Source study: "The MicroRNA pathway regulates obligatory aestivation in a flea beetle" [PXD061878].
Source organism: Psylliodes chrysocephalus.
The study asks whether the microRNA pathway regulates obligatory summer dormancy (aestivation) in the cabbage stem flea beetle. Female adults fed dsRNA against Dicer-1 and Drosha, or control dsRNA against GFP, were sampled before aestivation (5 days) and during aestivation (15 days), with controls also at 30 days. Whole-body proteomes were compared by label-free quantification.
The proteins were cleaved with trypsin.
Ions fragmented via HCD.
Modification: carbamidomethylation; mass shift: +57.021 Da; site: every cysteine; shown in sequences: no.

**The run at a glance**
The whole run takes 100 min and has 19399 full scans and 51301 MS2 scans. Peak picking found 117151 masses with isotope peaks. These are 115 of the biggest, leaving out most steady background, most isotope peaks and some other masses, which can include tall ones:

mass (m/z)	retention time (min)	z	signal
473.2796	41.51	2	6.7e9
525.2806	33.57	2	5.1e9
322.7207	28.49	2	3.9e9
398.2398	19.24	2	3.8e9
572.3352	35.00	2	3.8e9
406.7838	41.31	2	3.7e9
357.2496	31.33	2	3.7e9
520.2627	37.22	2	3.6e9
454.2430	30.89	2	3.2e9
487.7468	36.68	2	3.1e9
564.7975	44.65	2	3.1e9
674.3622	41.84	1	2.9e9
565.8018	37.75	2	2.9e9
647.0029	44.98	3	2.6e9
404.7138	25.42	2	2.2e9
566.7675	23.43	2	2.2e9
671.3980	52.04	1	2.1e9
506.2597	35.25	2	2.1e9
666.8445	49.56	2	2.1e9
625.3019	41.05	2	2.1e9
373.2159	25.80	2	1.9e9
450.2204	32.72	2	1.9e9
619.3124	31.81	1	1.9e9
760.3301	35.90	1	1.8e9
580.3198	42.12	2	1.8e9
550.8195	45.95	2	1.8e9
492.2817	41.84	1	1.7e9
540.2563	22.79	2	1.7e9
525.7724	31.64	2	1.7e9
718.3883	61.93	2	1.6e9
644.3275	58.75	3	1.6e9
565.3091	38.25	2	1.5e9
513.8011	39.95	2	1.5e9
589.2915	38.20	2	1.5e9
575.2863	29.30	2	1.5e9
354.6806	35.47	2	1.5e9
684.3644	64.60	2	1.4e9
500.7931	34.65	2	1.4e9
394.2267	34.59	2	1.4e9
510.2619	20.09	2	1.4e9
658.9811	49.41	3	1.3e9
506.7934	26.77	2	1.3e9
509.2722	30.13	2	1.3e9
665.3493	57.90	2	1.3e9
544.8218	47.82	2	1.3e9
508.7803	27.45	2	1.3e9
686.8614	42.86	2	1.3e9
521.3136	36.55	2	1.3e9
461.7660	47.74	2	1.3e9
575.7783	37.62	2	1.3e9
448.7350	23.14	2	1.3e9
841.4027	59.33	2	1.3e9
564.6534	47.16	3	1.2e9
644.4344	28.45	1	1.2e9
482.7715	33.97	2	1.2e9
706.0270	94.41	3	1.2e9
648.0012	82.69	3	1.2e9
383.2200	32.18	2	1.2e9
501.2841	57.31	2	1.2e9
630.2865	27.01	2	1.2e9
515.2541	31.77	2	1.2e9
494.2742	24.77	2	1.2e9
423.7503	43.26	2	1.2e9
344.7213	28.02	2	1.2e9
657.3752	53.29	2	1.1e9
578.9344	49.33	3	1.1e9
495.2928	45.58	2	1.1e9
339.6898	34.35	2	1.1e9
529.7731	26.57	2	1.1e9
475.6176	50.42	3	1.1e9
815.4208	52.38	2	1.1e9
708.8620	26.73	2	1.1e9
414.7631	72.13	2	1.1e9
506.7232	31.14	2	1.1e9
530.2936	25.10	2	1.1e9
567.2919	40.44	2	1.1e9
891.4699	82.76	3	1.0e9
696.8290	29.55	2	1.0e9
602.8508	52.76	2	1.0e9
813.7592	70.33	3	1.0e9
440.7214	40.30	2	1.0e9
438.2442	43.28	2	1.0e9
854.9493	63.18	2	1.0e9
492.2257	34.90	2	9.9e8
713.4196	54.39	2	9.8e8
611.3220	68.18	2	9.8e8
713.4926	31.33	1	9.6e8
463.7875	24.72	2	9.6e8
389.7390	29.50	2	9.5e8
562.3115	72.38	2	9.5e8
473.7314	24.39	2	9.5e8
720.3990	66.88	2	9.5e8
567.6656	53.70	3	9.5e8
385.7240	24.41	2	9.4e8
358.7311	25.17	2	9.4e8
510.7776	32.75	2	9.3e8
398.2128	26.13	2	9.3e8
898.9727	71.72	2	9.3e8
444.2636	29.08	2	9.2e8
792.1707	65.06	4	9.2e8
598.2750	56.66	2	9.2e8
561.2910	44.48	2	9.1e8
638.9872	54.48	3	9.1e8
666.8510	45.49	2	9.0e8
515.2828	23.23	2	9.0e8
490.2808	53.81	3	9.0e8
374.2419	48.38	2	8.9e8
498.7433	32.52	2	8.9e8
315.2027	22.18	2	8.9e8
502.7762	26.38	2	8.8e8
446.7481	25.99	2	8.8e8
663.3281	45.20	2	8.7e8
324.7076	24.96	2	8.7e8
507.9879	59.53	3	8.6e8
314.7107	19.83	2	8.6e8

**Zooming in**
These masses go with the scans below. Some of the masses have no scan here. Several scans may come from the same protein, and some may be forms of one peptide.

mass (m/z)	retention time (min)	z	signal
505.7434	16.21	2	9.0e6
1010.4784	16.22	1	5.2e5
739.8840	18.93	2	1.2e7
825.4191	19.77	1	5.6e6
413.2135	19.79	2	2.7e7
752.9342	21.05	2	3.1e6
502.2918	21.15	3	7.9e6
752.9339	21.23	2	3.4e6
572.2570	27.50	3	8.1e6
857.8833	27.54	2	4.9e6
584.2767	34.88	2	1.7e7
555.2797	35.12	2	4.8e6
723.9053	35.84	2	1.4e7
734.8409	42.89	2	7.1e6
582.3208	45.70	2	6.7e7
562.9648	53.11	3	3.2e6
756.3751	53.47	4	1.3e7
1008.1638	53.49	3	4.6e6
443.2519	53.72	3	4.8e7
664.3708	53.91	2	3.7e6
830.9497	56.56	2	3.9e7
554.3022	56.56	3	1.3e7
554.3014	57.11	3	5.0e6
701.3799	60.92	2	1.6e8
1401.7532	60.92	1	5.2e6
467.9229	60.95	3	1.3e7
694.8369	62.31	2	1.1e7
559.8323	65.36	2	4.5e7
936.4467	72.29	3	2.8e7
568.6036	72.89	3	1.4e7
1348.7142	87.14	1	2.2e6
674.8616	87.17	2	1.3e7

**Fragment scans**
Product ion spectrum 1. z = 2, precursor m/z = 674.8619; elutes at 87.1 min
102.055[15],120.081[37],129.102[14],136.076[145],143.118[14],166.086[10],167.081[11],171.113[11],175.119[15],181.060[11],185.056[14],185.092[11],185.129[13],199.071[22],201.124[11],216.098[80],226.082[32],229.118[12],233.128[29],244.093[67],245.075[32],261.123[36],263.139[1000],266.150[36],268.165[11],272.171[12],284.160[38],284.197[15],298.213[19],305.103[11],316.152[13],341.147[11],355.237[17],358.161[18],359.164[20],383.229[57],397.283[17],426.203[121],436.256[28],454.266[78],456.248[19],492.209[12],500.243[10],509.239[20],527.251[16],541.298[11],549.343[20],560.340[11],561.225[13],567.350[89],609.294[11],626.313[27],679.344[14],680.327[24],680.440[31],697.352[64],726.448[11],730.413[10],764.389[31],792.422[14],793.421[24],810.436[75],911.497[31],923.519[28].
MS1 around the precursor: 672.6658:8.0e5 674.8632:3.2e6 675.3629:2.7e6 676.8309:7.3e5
Fragment assignments:
166.086	y1
263.139	y2
426.203	y3
244.093	b2
341.147	b3
527.251	b5
626.313	b6
697.352	b7
810.436	b8
923.519	b9
226.082	b2-H2O
509.239	b5-H2O
609.294	b6-NH3
679.344	b7-H2O
680.327	b7-NH3
792.422	b8-H2O
216.098	a2
143.118	internal VA-CO
167.081	internal PS-H2O
171.113	internal VA
185.092	internal PS
185.129	internal AI
233.128	internal YP-CO
261.123	internal YP
266.150	internal PSV-H2O
284.160	internal PSV
284.197	internal VAI
298.213	internal AII
383.229	internal PSVV
397.283	internal VAII
454.266	internal PSVVA
567.350	internal PSVVAI
102.055	imm(E)
120.081	imm(F)
136.076	imm(Y)
Suggested sequence: NEPSVVAIIYPF - secure, 99%

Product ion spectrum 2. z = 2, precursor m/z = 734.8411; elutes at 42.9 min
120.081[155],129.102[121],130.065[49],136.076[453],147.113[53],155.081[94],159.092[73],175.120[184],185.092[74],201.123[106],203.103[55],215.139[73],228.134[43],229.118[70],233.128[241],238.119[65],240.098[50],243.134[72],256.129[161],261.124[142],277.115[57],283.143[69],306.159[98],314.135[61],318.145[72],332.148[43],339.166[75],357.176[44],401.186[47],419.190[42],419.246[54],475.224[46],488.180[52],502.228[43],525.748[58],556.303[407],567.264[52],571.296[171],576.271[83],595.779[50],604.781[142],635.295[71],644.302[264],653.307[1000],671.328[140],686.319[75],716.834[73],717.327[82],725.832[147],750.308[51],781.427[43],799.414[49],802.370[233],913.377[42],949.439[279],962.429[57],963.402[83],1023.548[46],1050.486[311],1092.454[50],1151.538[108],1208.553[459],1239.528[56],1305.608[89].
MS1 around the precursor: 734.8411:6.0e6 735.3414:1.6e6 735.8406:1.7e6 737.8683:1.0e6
Fragment assignments:
175.120	y1
306.159	y2
419.246	y3
556.303	y4
671.328	y5
802.370	y6
949.439	y7
475.224	y7^2
1050.486	y8
525.748	y8^2
1151.538	y9
576.271	y9^2
1208.553	y10
604.781	y10^2
1305.608	y11
653.307	y11^2
261.124	b2
318.145	b3
419.190	b4
913.377	b8
567.264	y9-H2O^2
595.779	y10-H2O^2
644.302	y11-H2O^2
401.186	b4-H2O
502.228	b5-H2O
233.128	a2
725.832	precursor-H2O^2
155.081	internal PG
185.092	internal TT-H2O
203.103	internal TT
238.119	internal PGT-H2O
256.129	internal PGT
357.176	internal PGTT
120.081	imm(F)
136.076	imm(Y)
Suggested sequence: YPGTTFMDHIMR - secure, 99%

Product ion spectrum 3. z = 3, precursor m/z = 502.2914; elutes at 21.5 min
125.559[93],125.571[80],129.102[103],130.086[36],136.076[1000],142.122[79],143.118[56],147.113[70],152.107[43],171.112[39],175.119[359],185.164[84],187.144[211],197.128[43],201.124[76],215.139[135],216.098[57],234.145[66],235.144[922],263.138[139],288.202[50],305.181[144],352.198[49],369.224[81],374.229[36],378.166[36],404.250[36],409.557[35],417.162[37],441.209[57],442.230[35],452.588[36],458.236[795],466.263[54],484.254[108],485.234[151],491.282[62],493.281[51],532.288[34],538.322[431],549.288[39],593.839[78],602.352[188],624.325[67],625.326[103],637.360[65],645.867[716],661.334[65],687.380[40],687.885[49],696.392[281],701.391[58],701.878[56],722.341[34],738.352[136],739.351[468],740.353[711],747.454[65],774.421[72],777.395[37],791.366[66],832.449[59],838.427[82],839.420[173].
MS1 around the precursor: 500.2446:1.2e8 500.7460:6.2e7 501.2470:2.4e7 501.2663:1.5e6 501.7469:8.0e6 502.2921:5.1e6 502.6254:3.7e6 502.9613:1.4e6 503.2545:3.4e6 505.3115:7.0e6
Fragment assignments:
175.119	y1
369.224	y3
747.454	y7
374.229	y7^2
538.322	y10^2
602.352	y11^2
645.867	y12^2
696.392	y13^2
215.139	b2
352.198	y3-NH3
593.839	y11-NH3^2
637.360	y12-NH3^2
687.380	y13-H2O^2
687.885	y13-NH3^2
197.128	b2-H2O
187.144	a2
Suggested sequence: LTSQATRPPAIPPR - probable, 95%

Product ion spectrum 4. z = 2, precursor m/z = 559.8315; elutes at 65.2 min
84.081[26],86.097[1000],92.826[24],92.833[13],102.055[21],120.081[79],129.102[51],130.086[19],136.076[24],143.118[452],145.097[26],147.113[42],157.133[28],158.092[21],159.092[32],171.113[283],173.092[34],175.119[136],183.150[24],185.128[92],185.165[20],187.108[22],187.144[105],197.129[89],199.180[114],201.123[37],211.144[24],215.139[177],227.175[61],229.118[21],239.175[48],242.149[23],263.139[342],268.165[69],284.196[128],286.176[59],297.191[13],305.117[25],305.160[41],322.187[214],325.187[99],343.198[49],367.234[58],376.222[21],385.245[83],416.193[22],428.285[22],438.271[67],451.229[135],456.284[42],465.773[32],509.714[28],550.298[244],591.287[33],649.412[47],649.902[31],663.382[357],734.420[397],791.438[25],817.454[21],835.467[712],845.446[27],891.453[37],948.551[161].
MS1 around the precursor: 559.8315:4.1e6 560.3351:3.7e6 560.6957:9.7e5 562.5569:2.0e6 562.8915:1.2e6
Fragment assignments:
175.119	y1
322.187	y2
451.229	y3
550.298	y4
663.382	y5
734.420	y6
835.467	y7
948.551	y8
171.113	b2
284.196	b3
385.245	b4
456.284	b5
158.092	y1-NH3
305.160	y2-NH3
817.454	y7-H2O
465.773	y8-H2O^2
367.234	b4-H2O
438.271	b5-H2O
143.118	a2
428.285	a5
145.097	internal TA-CO
157.133	internal AL-CO
173.092	internal TA
185.128	internal AL
187.144	internal IT-CO
197.129	internal IT-H2O
199.180	internal II-CO
201.123	internal VE-CO
215.139	internal IT
227.175	internal II
229.118	internal VE
268.165	internal ITA-H2O
286.176	internal ITA
86.097	imm(L/I)
102.055	imm(E)
120.081	imm(F)
Suggested sequence: GIITALVEFR - secure, 99%

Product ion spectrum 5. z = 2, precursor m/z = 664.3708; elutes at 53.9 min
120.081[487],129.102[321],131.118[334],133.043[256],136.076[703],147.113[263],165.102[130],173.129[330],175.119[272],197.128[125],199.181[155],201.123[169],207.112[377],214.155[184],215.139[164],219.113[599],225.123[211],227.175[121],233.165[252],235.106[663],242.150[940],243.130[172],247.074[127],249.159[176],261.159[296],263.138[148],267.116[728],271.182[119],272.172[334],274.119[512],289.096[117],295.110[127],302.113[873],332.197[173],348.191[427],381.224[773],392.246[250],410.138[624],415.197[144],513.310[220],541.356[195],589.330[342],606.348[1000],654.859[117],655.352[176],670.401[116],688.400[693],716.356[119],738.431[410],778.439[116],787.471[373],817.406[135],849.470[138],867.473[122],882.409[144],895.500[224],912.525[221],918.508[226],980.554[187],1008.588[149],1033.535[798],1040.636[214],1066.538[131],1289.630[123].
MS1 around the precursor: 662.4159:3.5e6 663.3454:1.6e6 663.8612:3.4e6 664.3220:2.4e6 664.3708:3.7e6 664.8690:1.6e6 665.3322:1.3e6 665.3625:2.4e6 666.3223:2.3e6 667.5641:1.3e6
Fragment assignments:
147.113	y1
381.224	y3
738.431	y6
867.473	y7
980.554	y8
235.106	b2
348.191	b3
129.102	y1-H2O
849.470	y7-H2O
207.112	a2
120.081	imm(F)
Suggested sequence: SFIIEPFIPHK - probable, 90%
Looks chimeric with: YMDMVVTEALR (2+), giving y1 175.119, b2 295.110, b3 410.138, y5 589.330, y6 688.400, y7 787.471, y8 918.508, y9 1033.535

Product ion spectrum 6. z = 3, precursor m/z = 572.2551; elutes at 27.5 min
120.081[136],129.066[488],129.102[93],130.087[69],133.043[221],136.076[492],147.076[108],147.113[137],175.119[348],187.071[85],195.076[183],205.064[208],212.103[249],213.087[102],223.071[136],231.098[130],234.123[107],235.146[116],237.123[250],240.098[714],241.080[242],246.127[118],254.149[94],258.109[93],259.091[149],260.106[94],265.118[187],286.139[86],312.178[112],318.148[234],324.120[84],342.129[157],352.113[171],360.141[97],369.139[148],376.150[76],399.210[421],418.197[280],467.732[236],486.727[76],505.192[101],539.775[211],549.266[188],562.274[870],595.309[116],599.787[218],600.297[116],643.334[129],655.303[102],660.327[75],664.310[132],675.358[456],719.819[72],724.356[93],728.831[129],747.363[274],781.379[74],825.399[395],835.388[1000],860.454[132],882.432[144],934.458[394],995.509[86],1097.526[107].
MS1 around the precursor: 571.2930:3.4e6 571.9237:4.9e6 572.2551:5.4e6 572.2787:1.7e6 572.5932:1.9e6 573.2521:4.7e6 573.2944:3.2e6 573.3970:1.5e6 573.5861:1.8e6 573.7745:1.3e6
Fragment assignments:
175.119	y1
312.178	y2
399.210	y3
562.274	y4
675.358	y5
835.388	y6
418.197	y6^2
934.458	y7
467.732	y7^2
1097.526	y8
549.266	y8^2
599.787	y9^2
664.310	y10^2
728.831	y11^2
258.109	b2
655.303	y10-H2O^2
719.819	y11-H2O^2
240.098	b2-H2O
241.080	b2-NH3
369.139	b3-H2O
213.087	internal ET-H2O
231.098	internal ET
237.123	internal TY-CO
259.091	internal EE
260.106	internal VC
265.118	internal TY
342.129	internal EET-H2O
360.141	internal EET
133.043	imm(C(cam))
136.076	imm(Y)
Suggested sequence: EQEETYVCIYSHR as its M+1 isotope - secure, 99%

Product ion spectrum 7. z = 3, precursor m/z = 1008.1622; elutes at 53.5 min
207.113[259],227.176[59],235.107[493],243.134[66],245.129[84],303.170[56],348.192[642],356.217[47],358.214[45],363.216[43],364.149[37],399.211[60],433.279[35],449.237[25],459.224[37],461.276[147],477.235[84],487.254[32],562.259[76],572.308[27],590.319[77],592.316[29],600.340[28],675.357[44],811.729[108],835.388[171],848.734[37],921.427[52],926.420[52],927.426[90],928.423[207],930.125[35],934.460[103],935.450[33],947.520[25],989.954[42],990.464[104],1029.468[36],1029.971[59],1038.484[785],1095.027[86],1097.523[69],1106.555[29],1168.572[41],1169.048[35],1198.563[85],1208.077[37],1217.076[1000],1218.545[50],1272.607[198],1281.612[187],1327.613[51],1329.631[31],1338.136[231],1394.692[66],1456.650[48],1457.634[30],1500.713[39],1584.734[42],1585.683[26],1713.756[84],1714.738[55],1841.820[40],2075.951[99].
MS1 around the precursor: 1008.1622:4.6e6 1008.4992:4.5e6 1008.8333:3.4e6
Relative to scan 5, the neutral mass is about 1694.74 Da heavier. Shared peaks include that scan's b2 and b3. Moved by the same mass: scan 5's y3 to 2075.951 (y16 here).
Fragment assignments:
399.211	y3
675.357	y5
835.388	y6
934.460	y7
1097.523	y8
1198.563	y9
1327.613	y10
1456.650	y11
1584.734	y12
1713.756	y13
921.427	y14^2
989.954	y15^2
2075.951	y16
1038.484	y16^2
1095.027	y17^2
1168.572	y18^2
1217.076	y19^2
1281.612	y20^2
1338.136	y21^2
1394.692	y22^2
930.125	y22^3
235.107	b2
348.192	b3
461.276	b4
590.319	b5
947.520	b8
459.224	y7-NH3^2
1029.468	y16-H2O^2
1029.971	y16-NH3^2
1208.077	y19-H2O^2
1272.607	y20-H2O^2
1329.631	y21-NH3^2
572.308	b5-H2O
207.113	a2
433.279	a4
227.176	internal II
243.134	internal IE
245.129	internal PF
356.217	internal IIE
358.214	internal PFI
363.216	internal PHK
487.254	internal IEPF
Suggested sequence: SFIIEPFIPHKEQEETYVCIYSHR - secure, 99%

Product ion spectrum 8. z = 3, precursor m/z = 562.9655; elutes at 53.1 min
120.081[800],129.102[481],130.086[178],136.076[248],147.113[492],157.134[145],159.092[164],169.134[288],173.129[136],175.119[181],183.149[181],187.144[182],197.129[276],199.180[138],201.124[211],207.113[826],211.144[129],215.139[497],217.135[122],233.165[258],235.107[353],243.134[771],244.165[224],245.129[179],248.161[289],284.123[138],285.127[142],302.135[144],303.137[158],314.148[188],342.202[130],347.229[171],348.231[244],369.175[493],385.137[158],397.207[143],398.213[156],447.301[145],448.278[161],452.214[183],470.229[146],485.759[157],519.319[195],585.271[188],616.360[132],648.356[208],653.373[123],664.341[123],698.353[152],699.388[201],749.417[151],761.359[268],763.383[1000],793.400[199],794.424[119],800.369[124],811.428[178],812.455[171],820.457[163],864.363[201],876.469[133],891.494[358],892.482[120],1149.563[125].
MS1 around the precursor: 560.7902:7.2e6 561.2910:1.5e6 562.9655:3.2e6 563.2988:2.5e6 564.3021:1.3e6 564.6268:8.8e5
Fragment assignments:
147.113	y1
248.161	y2
448.278	y4
519.319	y5
648.356	y6
763.383	y7
876.469	y8
1149.563	y11
243.134	b2
342.202	b3
811.428	b8
129.102	y1-H2O
130.086	y1-NH3
664.341	y13-H2O^2
215.139	a2
369.175	internal PVGD
Suggested sequence: LEVPVGDTIDEASITK - secure, 99%

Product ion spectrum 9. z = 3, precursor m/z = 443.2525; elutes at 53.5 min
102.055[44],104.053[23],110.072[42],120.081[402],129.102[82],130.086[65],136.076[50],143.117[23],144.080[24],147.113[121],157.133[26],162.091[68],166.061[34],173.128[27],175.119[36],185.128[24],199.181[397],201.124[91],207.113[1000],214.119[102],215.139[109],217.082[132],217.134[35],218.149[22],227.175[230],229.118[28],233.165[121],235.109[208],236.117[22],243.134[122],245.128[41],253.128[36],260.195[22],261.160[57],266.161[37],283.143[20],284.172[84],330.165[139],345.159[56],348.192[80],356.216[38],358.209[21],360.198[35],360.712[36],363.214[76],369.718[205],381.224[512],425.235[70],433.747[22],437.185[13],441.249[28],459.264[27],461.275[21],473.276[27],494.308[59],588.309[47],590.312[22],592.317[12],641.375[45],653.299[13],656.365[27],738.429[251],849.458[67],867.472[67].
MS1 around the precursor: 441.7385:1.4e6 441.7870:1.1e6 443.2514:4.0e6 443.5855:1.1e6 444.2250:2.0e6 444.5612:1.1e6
Same neutral mass as scan 5, at another charge and at about the same time. Recurring here: scan 5's b2, b3, y1, y3, y6 and y7.
Fragment assignments:
147.113	y1
284.172	y2
381.224	y3
494.308	y4
641.375	y5
738.429	y6
369.718	y6^2
867.472	y7
235.109	b2
348.192	b3
461.275	b4
590.312	b5
129.102	y1-H2O
130.086	y1-NH3
266.161	y2-H2O
363.214	y3-H2O
849.458	y7-H2O
425.235	y7-H2O^2
207.113	a2
199.181	internal II-CO
215.139	internal IE-CO
217.134	internal PF-CO
227.175	internal II
233.165	internal FI-CO
243.134	internal IE
245.128	internal PF
261.160	internal FI
356.216	internal IIE
358.209	internal PFI
102.055	imm(E)
110.072	imm(H)
120.081	imm(F)
Suggested sequence: SFIIEPFIPHK - secure, 99%

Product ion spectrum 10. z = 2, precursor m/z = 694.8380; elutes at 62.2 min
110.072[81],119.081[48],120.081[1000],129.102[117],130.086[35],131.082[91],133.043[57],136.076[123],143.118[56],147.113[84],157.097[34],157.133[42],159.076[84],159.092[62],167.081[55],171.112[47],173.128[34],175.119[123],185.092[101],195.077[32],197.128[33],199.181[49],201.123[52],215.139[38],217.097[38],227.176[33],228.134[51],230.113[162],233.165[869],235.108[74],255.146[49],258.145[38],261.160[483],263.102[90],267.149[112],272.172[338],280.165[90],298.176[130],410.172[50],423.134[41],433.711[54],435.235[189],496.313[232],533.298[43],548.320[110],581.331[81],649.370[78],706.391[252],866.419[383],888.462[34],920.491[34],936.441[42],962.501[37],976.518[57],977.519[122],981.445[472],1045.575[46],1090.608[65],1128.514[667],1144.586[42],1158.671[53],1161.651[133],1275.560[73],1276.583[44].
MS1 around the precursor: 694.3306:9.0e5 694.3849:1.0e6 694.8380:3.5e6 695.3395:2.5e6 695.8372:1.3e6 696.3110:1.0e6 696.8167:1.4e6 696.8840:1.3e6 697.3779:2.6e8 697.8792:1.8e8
Fragment assignments:
175.119	y1
272.172	y2
435.235	y3
548.320	y4
649.370	y5
706.391	y6
866.419	y7
433.711	y7^2
981.445	y8
1128.514	y9
261.160	b2
255.146	y2-NH3
233.165	a2
131.082	internal GT-CO
159.076	internal GT
197.128	internal TL-H2O
215.139	internal TL
235.108	internal FD-CO
263.102	internal FD
410.172	internal FFD
423.134	internal FDC
120.081	imm(F)
133.043	imm(C(cam))
136.076	imm(Y)
Suggested sequence: LFFDCGTLYPR - secure, 99%

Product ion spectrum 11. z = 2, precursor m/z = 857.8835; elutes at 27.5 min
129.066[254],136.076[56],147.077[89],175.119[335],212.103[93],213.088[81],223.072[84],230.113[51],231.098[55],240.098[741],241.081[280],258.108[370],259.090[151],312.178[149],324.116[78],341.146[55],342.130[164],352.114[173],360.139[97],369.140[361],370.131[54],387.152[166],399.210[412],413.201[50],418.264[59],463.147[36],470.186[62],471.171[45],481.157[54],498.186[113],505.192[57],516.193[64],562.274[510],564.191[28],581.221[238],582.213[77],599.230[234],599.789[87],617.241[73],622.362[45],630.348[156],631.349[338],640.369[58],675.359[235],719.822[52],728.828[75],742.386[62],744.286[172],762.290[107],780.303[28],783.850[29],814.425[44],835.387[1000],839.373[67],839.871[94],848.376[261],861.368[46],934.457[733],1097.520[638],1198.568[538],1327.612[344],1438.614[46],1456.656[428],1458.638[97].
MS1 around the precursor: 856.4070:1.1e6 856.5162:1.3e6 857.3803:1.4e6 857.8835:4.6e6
Fragment assignments:
175.119	y1
312.178	y2
399.210	y3
562.274	y4
675.359	y5
835.387	y6
934.457	y7
1097.520	y8
1198.568	y9
599.789	y9^2
1327.612	y10
1456.656	y11
728.828	y11^2
258.108	b2
387.152	b3
516.193	b4
617.241	b5
780.303	b6
719.822	y11-H2O^2
783.850	y12-H2O^2
240.098	b2-H2O
241.081	b2-NH3
369.140	b3-H2O
498.186	b4-H2O
599.230	b5-H2O
762.290	b6-H2O
861.368	b7-H2O
230.113	a2
848.376	precursor-H2O^2
213.088	internal ET-H2O
231.098	internal ET
342.130	internal EET-H2O
360.139	internal EET
136.076	imm(Y)
Suggested sequence: EQEETYVCIYSHR as its M+1 isotope - secure, 99%

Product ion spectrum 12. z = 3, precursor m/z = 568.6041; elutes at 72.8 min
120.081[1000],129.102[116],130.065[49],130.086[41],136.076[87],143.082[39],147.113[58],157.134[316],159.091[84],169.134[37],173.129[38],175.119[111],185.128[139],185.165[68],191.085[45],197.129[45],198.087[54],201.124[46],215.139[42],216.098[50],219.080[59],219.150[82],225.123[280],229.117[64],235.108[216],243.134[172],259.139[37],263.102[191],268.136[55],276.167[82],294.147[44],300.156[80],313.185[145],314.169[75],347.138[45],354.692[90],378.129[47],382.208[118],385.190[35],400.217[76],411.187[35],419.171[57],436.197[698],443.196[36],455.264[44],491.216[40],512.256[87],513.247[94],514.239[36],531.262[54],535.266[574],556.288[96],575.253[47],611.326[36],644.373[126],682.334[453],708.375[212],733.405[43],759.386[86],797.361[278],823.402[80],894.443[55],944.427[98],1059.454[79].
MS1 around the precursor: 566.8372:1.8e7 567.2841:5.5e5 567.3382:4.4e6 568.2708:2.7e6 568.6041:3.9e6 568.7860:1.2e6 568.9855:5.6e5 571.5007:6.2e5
Fragment assignments:
175.119	y1
276.167	y2
436.197	y3
535.266	y4
268.136	y4^2
682.334	y5
797.361	y6
944.427	y7
1059.454	y8
185.128	b2
313.185	b3
400.217	b4
531.262	b5
259.139	y2-NH3
419.171	y3-NH3
382.208	b4-H2O
513.247	b5-H2O
514.239	b5-NH3
157.134	a2
191.085	internal SM-CO
198.087	internal QS-H2O
201.124	internal LD-CO
216.098	internal QS
219.080	internal SM
229.117	internal LD
235.108	internal DF-CO
263.102	internal DF
347.138	internal QSM
378.129	internal DFD
491.216	internal LDFD
120.081	imm(F)
Suggested sequence: AIQSMLDFDFVCTR as its M+1 isotope - secure, 99%

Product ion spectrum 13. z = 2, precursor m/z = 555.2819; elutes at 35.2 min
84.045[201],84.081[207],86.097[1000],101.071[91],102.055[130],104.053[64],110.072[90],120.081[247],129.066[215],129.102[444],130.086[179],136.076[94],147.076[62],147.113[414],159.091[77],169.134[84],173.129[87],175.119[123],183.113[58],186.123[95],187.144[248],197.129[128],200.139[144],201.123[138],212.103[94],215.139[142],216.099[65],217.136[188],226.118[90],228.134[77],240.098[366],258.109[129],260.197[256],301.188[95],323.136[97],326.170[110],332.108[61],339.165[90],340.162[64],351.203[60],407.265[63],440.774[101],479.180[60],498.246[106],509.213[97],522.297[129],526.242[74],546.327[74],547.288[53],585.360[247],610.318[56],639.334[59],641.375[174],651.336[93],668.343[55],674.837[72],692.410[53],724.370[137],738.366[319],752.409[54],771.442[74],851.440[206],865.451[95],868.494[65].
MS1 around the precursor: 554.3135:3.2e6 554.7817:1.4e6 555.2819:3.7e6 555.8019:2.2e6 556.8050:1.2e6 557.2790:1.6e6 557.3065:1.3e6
Fragment assignments:
147.113	y1
260.197	y2
407.265	y3
522.297	y4
651.336	y5
326.170	y5^2
738.366	y6
258.109	b2
129.102	y1-H2O
130.086	y1-NH3
240.098	b2-H2O
102.055	a1
332.108	internal SED
479.180	internal SEDF
84.045	imm(E-H2O)
84.081	imm(K-NH3)
86.097	imm(L/I)
101.071	imm(Q)
120.081	imm(F)
Suggested sequence: EQLSEDFIK as its M+1 isotope - secure, 99%

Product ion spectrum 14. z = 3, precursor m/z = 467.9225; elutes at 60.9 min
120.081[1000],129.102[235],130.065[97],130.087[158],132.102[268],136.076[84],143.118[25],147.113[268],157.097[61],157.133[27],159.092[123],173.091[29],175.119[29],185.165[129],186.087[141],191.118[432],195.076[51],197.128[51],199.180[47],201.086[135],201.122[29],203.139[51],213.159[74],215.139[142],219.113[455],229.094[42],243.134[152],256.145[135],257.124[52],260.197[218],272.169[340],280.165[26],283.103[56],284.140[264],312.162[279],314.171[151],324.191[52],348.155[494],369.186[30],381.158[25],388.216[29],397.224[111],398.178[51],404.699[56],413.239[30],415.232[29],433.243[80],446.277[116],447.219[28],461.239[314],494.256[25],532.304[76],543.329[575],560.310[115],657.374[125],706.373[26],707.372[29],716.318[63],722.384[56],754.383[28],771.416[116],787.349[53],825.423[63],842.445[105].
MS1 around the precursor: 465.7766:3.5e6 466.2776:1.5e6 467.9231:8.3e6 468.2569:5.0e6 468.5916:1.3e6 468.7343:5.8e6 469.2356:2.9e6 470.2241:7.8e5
Fragment assignments:
147.113	y1
260.197	y2
446.277	y3
543.329	y4
272.169	y4^2
657.374	y5
771.416	y6
842.445	y7
219.113	b2
348.155	b3
461.239	b4
560.310	b5
129.102	y1-H2O
130.087	y1-NH3
754.383	y6-NH3
825.423	y7-NH3
191.118	a2
433.243	a4
173.091	internal AE-CO
185.165	internal LV-CO
186.087	internal AN
201.086	internal AE
213.159	internal LV
215.139	internal EL-CO
229.094	internal NN
243.134	internal EL
256.145	internal PW-CO
284.140	internal PW
314.171	internal AEL
397.224	internal PWL
413.239	internal AELV
120.081	imm(F)
159.092	imm(W)
Suggested sequence: FAELVANNPWLK - secure, 99%

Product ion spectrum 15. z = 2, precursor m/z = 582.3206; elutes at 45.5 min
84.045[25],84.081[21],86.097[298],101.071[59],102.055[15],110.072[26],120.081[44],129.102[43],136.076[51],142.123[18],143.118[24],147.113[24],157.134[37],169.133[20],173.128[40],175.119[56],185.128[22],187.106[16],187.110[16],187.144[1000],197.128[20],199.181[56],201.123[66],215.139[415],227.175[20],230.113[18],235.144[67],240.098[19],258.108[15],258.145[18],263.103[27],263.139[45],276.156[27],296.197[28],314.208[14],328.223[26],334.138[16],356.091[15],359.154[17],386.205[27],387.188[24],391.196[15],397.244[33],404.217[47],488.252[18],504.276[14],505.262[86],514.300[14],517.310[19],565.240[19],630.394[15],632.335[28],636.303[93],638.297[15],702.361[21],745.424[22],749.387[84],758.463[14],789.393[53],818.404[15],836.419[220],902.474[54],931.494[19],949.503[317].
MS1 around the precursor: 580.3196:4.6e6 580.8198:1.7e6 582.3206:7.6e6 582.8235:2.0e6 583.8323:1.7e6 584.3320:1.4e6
Fragment assignments:
147.113	y1
276.156	y2
404.217	y3
505.262	y4
636.303	y5
749.387	y6
836.419	y7
949.503	y8
215.139	b2
328.223	b3
129.102	y1-H2O
258.145	y2-H2O
386.205	y3-H2O
387.188	y3-NH3
818.404	y7-H2O
931.494	y8-H2O
197.128	b2-H2O
397.244	b4-H2O
187.144	a2
173.128	internal LS-CO
199.181	internal IL-CO
201.123	internal LS
227.175	internal IL
230.113	internal TQ
240.098	internal QE-H2O
258.108	internal QE
296.197	internal ILS-H2O
314.208	internal ILS
359.154	internal TQE
84.045	imm(E-H2O)
84.081	imm(K-NH3)
86.097	imm(L/I)
101.071	imm(Q)
102.055	imm(E)
Suggested sequence: TILSLMTQEK - secure, 99%

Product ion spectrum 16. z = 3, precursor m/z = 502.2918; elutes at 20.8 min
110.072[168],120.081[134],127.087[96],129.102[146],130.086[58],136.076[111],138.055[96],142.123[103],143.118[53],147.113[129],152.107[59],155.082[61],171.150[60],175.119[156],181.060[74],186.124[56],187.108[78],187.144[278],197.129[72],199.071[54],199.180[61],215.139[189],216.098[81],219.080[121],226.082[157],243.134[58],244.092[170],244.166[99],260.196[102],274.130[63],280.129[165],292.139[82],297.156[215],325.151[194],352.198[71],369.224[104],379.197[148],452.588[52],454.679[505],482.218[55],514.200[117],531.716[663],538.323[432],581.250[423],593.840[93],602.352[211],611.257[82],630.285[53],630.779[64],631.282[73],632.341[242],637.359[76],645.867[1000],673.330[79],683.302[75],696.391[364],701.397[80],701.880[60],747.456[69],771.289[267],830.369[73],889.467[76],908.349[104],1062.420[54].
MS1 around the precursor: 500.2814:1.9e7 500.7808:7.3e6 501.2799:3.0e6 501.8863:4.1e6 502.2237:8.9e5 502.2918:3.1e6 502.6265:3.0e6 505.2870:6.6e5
Same precursor as scan 3. Shared peaks include that scan's b2, y1, y3, y7, y10^2, y11^2, y12^2 and y13^2.
Fragment assignments:
175.119	y1
369.224	y3
747.456	y7
538.323	y10^2
602.352	y11^2
645.867	y12^2
696.391	y13^2
215.139	b2
352.198	y3-NH3
593.840	y11-NH3^2
637.359	y12-NH3^2
197.129	b2-H2O
187.144	a2
Suggested sequence: LTSQATRPPAIPPR - secure, 98%

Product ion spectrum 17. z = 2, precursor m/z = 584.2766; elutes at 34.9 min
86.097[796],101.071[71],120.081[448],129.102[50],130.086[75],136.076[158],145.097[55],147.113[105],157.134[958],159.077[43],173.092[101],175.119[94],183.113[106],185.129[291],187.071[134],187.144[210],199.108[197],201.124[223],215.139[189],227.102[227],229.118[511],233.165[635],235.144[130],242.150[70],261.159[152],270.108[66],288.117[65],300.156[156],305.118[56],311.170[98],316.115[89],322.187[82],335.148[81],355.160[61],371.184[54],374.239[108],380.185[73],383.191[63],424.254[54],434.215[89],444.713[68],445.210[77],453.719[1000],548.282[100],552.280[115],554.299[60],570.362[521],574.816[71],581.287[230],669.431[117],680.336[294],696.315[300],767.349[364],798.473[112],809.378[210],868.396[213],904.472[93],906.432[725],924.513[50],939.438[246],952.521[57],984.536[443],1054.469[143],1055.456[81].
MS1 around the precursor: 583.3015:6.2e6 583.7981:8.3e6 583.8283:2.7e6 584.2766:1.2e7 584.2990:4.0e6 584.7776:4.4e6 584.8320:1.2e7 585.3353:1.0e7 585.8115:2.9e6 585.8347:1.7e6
Fragment assignments:
175.119	y1
335.148	y2
434.215	y3
581.287	y4
696.315	y5
767.349	y6
868.396	y7
939.438	y8
1054.469	y9
229.118	b2
300.156	b3
383.191	b4-H2O
201.124	a2
270.108	internal DAT-H2O
288.117	internal DAT
86.097	imm(L/I)
120.081	imm(F)
Suggested sequence: LDATADFVCR - secure, 99%

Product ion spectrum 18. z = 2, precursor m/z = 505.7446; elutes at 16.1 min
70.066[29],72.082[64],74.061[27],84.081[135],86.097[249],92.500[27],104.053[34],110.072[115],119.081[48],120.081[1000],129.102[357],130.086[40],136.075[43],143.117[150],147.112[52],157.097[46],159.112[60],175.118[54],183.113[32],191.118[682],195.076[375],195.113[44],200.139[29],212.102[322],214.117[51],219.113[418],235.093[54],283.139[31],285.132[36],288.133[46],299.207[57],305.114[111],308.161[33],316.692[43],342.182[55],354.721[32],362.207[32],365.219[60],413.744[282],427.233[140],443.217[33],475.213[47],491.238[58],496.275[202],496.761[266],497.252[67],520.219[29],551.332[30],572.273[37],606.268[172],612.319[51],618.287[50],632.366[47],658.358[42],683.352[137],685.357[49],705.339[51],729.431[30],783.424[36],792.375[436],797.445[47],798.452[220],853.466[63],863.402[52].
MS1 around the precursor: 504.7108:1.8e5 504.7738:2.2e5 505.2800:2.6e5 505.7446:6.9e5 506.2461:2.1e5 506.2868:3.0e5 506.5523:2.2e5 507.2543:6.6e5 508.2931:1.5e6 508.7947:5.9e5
Fragment assignments:
147.112	y1
362.207	y3
491.238	y4
606.268	y5
705.339	y6
792.375	y7
863.402	y8
219.113	b2
129.102	y1-H2O
130.086	y1-NH3
288.133	b3-H2O
191.118	a2
72.082	imm(V)
74.061	imm(T)
84.081	imm(K-NH3)
120.081	imm(F)
Suggested sequence: FASVDENTK - secure, 99%

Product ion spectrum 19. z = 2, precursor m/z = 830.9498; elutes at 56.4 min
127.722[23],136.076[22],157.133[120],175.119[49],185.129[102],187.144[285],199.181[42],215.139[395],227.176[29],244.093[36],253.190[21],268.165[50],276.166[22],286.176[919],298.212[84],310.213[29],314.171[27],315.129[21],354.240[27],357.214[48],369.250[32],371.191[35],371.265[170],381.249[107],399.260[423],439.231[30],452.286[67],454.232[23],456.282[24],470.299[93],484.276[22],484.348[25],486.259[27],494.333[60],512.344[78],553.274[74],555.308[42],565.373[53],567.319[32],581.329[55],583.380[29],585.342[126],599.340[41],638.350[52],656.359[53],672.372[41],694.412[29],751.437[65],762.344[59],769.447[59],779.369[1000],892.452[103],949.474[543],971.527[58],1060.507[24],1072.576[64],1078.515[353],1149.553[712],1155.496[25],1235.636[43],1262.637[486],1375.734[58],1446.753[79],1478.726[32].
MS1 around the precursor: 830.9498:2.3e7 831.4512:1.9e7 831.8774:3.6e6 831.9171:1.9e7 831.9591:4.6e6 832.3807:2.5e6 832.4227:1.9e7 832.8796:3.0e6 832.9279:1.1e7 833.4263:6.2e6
Fragment assignments:
175.119	y1
276.166	y2
439.231	y3
553.274	y4
779.369	y6
892.452	y7
949.474	y8
1078.515	y9
1149.553	y10
1262.637	y11
1446.753	y13
215.139	b2
286.176	b3
399.260	b4
512.344	b5
583.380	b6
769.447	b8
762.344	y6-NH3
1060.507	y9-H2O
268.165	b3-H2O
381.249	b4-H2O
494.333	b5-H2O
565.373	b6-H2O
694.412	b7-H2O
751.437	b8-H2O
187.144	a2
371.265	a4
484.348	a5
157.133	internal IA-CO
185.129	internal IA
199.181	internal II-CO
227.176	internal II
244.093	internal EN
298.212	internal IAI
314.171	internal IAE
369.250	internal AIIA
371.191	internal IAEG
454.232	internal IPEN
136.076	imm(Y)
Suggested sequence: TIAIIAEGIPENYTR - secure, 99%

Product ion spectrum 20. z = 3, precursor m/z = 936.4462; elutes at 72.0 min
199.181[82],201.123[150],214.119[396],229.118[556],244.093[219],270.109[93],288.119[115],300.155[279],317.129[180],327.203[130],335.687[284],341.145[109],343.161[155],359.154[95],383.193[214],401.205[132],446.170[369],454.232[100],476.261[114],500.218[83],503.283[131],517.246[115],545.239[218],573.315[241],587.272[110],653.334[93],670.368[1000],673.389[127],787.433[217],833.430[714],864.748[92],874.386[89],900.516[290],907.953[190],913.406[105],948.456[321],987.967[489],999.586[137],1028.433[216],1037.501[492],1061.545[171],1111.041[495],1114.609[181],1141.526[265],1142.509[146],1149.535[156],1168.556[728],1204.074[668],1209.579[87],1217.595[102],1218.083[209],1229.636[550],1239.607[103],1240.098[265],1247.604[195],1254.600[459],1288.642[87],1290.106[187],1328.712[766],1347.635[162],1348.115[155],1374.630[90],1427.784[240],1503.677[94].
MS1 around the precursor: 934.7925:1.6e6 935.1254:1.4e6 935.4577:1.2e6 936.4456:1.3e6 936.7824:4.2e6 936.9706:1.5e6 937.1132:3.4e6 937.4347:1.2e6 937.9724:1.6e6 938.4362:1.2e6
Fragment assignments:
476.261	y4
573.315	y5
670.368	y6
335.687	y6^2
833.430	y7
948.456	y8
1061.545	y9
1247.604	y11
907.953	y15^2
1037.501	y17^2
1111.041	y18^2
1168.556	y19^2
1204.074	y20^2
1254.600	y21^2
1290.106	y22^2
1347.635	y23^2
229.118	b2
300.155	b3
401.205	b4
587.272	b6
1149.535	b10
1374.630	b12
987.967	b17^2
653.334	y6-NH3
383.193	b4-H2O
454.232	b5-H2O
201.123	a2
270.109	internal DAT-H2O
288.119	internal DAT
359.154	internal DATA
Suggested sequence: LDATADFVCRPQWGEIDYPPPFGR - secure, 99%

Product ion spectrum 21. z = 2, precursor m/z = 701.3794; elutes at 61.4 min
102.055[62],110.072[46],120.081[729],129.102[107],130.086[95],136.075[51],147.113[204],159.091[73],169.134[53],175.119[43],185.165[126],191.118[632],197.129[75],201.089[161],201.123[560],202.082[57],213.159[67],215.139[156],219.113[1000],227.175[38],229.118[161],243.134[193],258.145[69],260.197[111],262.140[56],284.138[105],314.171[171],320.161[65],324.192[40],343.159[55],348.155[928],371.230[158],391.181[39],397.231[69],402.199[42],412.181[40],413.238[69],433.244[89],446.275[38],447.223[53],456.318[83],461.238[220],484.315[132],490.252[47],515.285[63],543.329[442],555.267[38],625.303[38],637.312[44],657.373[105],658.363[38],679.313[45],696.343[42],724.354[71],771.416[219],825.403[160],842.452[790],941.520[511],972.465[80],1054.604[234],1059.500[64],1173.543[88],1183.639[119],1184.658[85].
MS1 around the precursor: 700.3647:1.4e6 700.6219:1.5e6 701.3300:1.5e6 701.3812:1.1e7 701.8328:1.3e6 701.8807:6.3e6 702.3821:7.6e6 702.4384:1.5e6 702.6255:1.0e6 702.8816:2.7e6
Same neutral mass as scan 14, in a different charge state. Recurring here: scan 14's b4, y1, y2, y3, y4, y5, y6 and y7.
Fragment assignments:
147.113	y1
260.197	y2
446.275	y3
543.329	y4
657.373	y5
771.416	y6
842.452	y7
941.520	y8
1054.604	y9
1183.639	y10
219.113	b2
348.155	b3
461.238	b4
129.102	y1-H2O
130.086	y1-NH3
191.118	a2
320.161	a3
433.244	a4
185.165	internal LV-CO
201.089	internal AE
213.159	internal LV
215.139	internal EL-CO
243.134	internal EL
284.138	internal PW
314.171	internal AEL
413.238	internal AELV
102.055	imm(E)
120.081	imm(F)
159.091	imm(W)
Suggested sequence: FAELVANNPWLK - secure, 99%

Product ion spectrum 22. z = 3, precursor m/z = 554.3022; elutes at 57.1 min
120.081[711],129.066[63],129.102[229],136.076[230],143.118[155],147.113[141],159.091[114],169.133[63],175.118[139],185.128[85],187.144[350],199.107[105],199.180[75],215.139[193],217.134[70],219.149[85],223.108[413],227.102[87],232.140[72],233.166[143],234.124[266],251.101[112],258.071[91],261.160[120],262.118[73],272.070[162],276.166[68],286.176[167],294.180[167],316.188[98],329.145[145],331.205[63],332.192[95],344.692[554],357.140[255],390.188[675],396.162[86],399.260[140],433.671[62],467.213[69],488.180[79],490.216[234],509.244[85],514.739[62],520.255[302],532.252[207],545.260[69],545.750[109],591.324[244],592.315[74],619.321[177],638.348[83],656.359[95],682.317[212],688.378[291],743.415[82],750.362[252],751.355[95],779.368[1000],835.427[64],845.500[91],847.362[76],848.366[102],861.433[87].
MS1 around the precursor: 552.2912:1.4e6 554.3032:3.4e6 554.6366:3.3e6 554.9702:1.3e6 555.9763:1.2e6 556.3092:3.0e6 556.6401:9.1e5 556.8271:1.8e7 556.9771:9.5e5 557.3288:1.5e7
The same neutral mass as scan 19, in a different charge state. Shared peaks include scan 19's b2, b3, b4, y1, y2 and y6.
Fragment assignments:
175.118	y1
276.166	y2
682.317	y5
779.368	y6
390.188	y6^2
215.139	b2
286.176	b3
399.260	b4
187.144	a2
136.076	imm(Y)
Suggested sequence: TIAIIAEGIPENYTR - secure, 99%

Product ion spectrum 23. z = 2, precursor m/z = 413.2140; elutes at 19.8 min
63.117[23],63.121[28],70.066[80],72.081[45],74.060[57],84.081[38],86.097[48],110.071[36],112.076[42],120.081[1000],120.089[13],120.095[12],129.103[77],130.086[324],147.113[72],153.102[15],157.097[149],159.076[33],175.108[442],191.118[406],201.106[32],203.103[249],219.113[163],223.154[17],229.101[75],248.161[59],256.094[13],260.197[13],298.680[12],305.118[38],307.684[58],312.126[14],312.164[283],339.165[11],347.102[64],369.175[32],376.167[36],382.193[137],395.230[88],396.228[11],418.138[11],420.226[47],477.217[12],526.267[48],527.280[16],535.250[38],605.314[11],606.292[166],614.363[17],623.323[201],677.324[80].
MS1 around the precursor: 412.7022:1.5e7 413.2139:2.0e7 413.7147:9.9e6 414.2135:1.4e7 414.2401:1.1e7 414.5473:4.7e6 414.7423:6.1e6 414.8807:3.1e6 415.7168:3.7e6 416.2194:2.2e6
Fragment assignments:
147.113	y1
248.161	y2
395.230	y3
526.267	y4
623.323	y5
312.164	y5^2
203.103	b2
129.103	y1-H2O
130.086	y1-NH3
605.314	y5-H2O
606.292	y5-NH3
74.060	a1
175.108	a2
201.106	internal PM-CO
229.101	internal PM
376.167	internal PMF
477.217	internal TPMF
70.066	imm(P)
84.081	imm(K-NH3)
120.081	imm(F)
Suggested sequence: TTPMFTK - secure, 99%

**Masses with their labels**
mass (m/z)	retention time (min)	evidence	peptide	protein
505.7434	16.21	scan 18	FASVDENTK	ATP-citrate synthase (A0A9P0CK62)
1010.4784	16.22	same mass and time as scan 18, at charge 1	FASVDENTK	ATP-citrate synthase (A0A9P0CK62)
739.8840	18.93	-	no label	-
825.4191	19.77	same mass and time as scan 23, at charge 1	TTPMFTK	ATP-citrate synthase (A0A9P0CK62)
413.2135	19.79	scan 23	TTPMFTK	ATP-citrate synthase (A0A9P0CK62)
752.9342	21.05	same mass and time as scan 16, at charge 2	LTSQATRPPAIPPR	ATP-citrate synthase (A0A9P0CK62)
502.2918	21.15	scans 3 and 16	LTSQATRPPAIPPR	ATP-citrate synthase (A0A9P0CK62)
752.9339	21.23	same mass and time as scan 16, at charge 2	LTSQATRPPAIPPR	ATP-citrate synthase (A0A9P0CK62)
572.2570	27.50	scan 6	EQEETYVCIYSHR as its M+1 isotope	ATP-citrate synthase (A0A9P0CK62)
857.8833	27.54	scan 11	EQEETYVCIYSHR as its M+1 isotope	ATP-citrate synthase (A0A9P0CK62)
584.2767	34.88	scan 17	LDATADFVCR	ATP-citrate synthase (A0A9P0CK62)
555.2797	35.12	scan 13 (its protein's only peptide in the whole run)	EQLSEDFIK as its M+1 isotope	Glutathione S-transferase (A0A9P0D7G7) (rests on one peptide)
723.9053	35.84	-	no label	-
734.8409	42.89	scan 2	YPGTTFMDHIMR	ATP-citrate synthase (A0A9P0CK62)
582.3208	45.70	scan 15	TILSLMTQEK	ATP-citrate synthase (A0A9P0CK62)
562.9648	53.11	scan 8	LEVPVGDTIDEASITK	ATP-citrate synthase (A0A9P0CK62)
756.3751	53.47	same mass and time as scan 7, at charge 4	SFIIEPFIPHKEQEETYVCIYSHR	ATP-citrate synthase (A0A9P0CK62)
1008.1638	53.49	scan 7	SFIIEPFIPHKEQEETYVCIYSHR	ATP-citrate synthase (A0A9P0CK62)
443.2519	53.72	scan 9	SFIIEPFIPHK	ATP-citrate synthase (A0A9P0CK62)
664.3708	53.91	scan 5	SFIIEPFIPHK	ATP-citrate synthase (A0A9P0CK62)
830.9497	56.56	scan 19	TIAIIAEGIPENYTR	ATP-citrate synthase (A0A9P0CK62)
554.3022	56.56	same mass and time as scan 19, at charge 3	TIAIIAEGIPENYTR	ATP-citrate synthase (A0A9P0CK62)
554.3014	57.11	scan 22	TIAIIAEGIPENYTR	ATP-citrate synthase (A0A9P0CK62)
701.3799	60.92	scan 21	FAELVANNPWLK	ATP-citrate synthase (A0A9P0CK62)
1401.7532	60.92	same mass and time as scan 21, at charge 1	FAELVANNPWLK	ATP-citrate synthase (A0A9P0CK62)
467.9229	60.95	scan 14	FAELVANNPWLK	ATP-citrate synthase (A0A9P0CK62)
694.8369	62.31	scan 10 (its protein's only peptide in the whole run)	LFFDCGTLYPR	Glutathione S-transferase (A0A9P0D7G7) (rests on one peptide)
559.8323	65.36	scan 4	GIITALVEFR	ATP-citrate synthase (A0A9P0CK62)
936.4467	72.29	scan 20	LDATADFVCRPQWGEIDYPPPFGR	ATP-citrate synthase (A0A9P0CK62)
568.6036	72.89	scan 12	AIQSMLDFDFVCTR as its M+1 isotope	ATP-citrate synthase (A0A9P0CK62)
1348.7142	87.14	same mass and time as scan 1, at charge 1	NEPSVVAIIYPF	ATP-citrate synthase (A0A9P0CK62)
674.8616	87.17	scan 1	NEPSVVAIIYPF	ATP-citrate synthase (A0A9P0CK62)

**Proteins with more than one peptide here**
- Scans 1, 2, 3, 4, 5, 6, 7, 8, 9, 11, 12, 14, 15, 16, 17, 18, 19, 20, 21, 22 and 23: 16 peptides of ATP-citrate synthase (PSYICH_LOCUS3022, A0A9P0CK62). These scans cover residues 30-50, 103-126, 151-166, 220-243, 321-330, 355-364, 450-463, 487-493, 506-531, 591-605 and 690-701 of its 1101 residues.
- Scans 10 and 13: 2 peptides of Glutathione S-transferase (PSYICH_LOCUS11594, A0A9P0D7G7). These scans cover residues 39-47 and 99-109 of its 220 residues.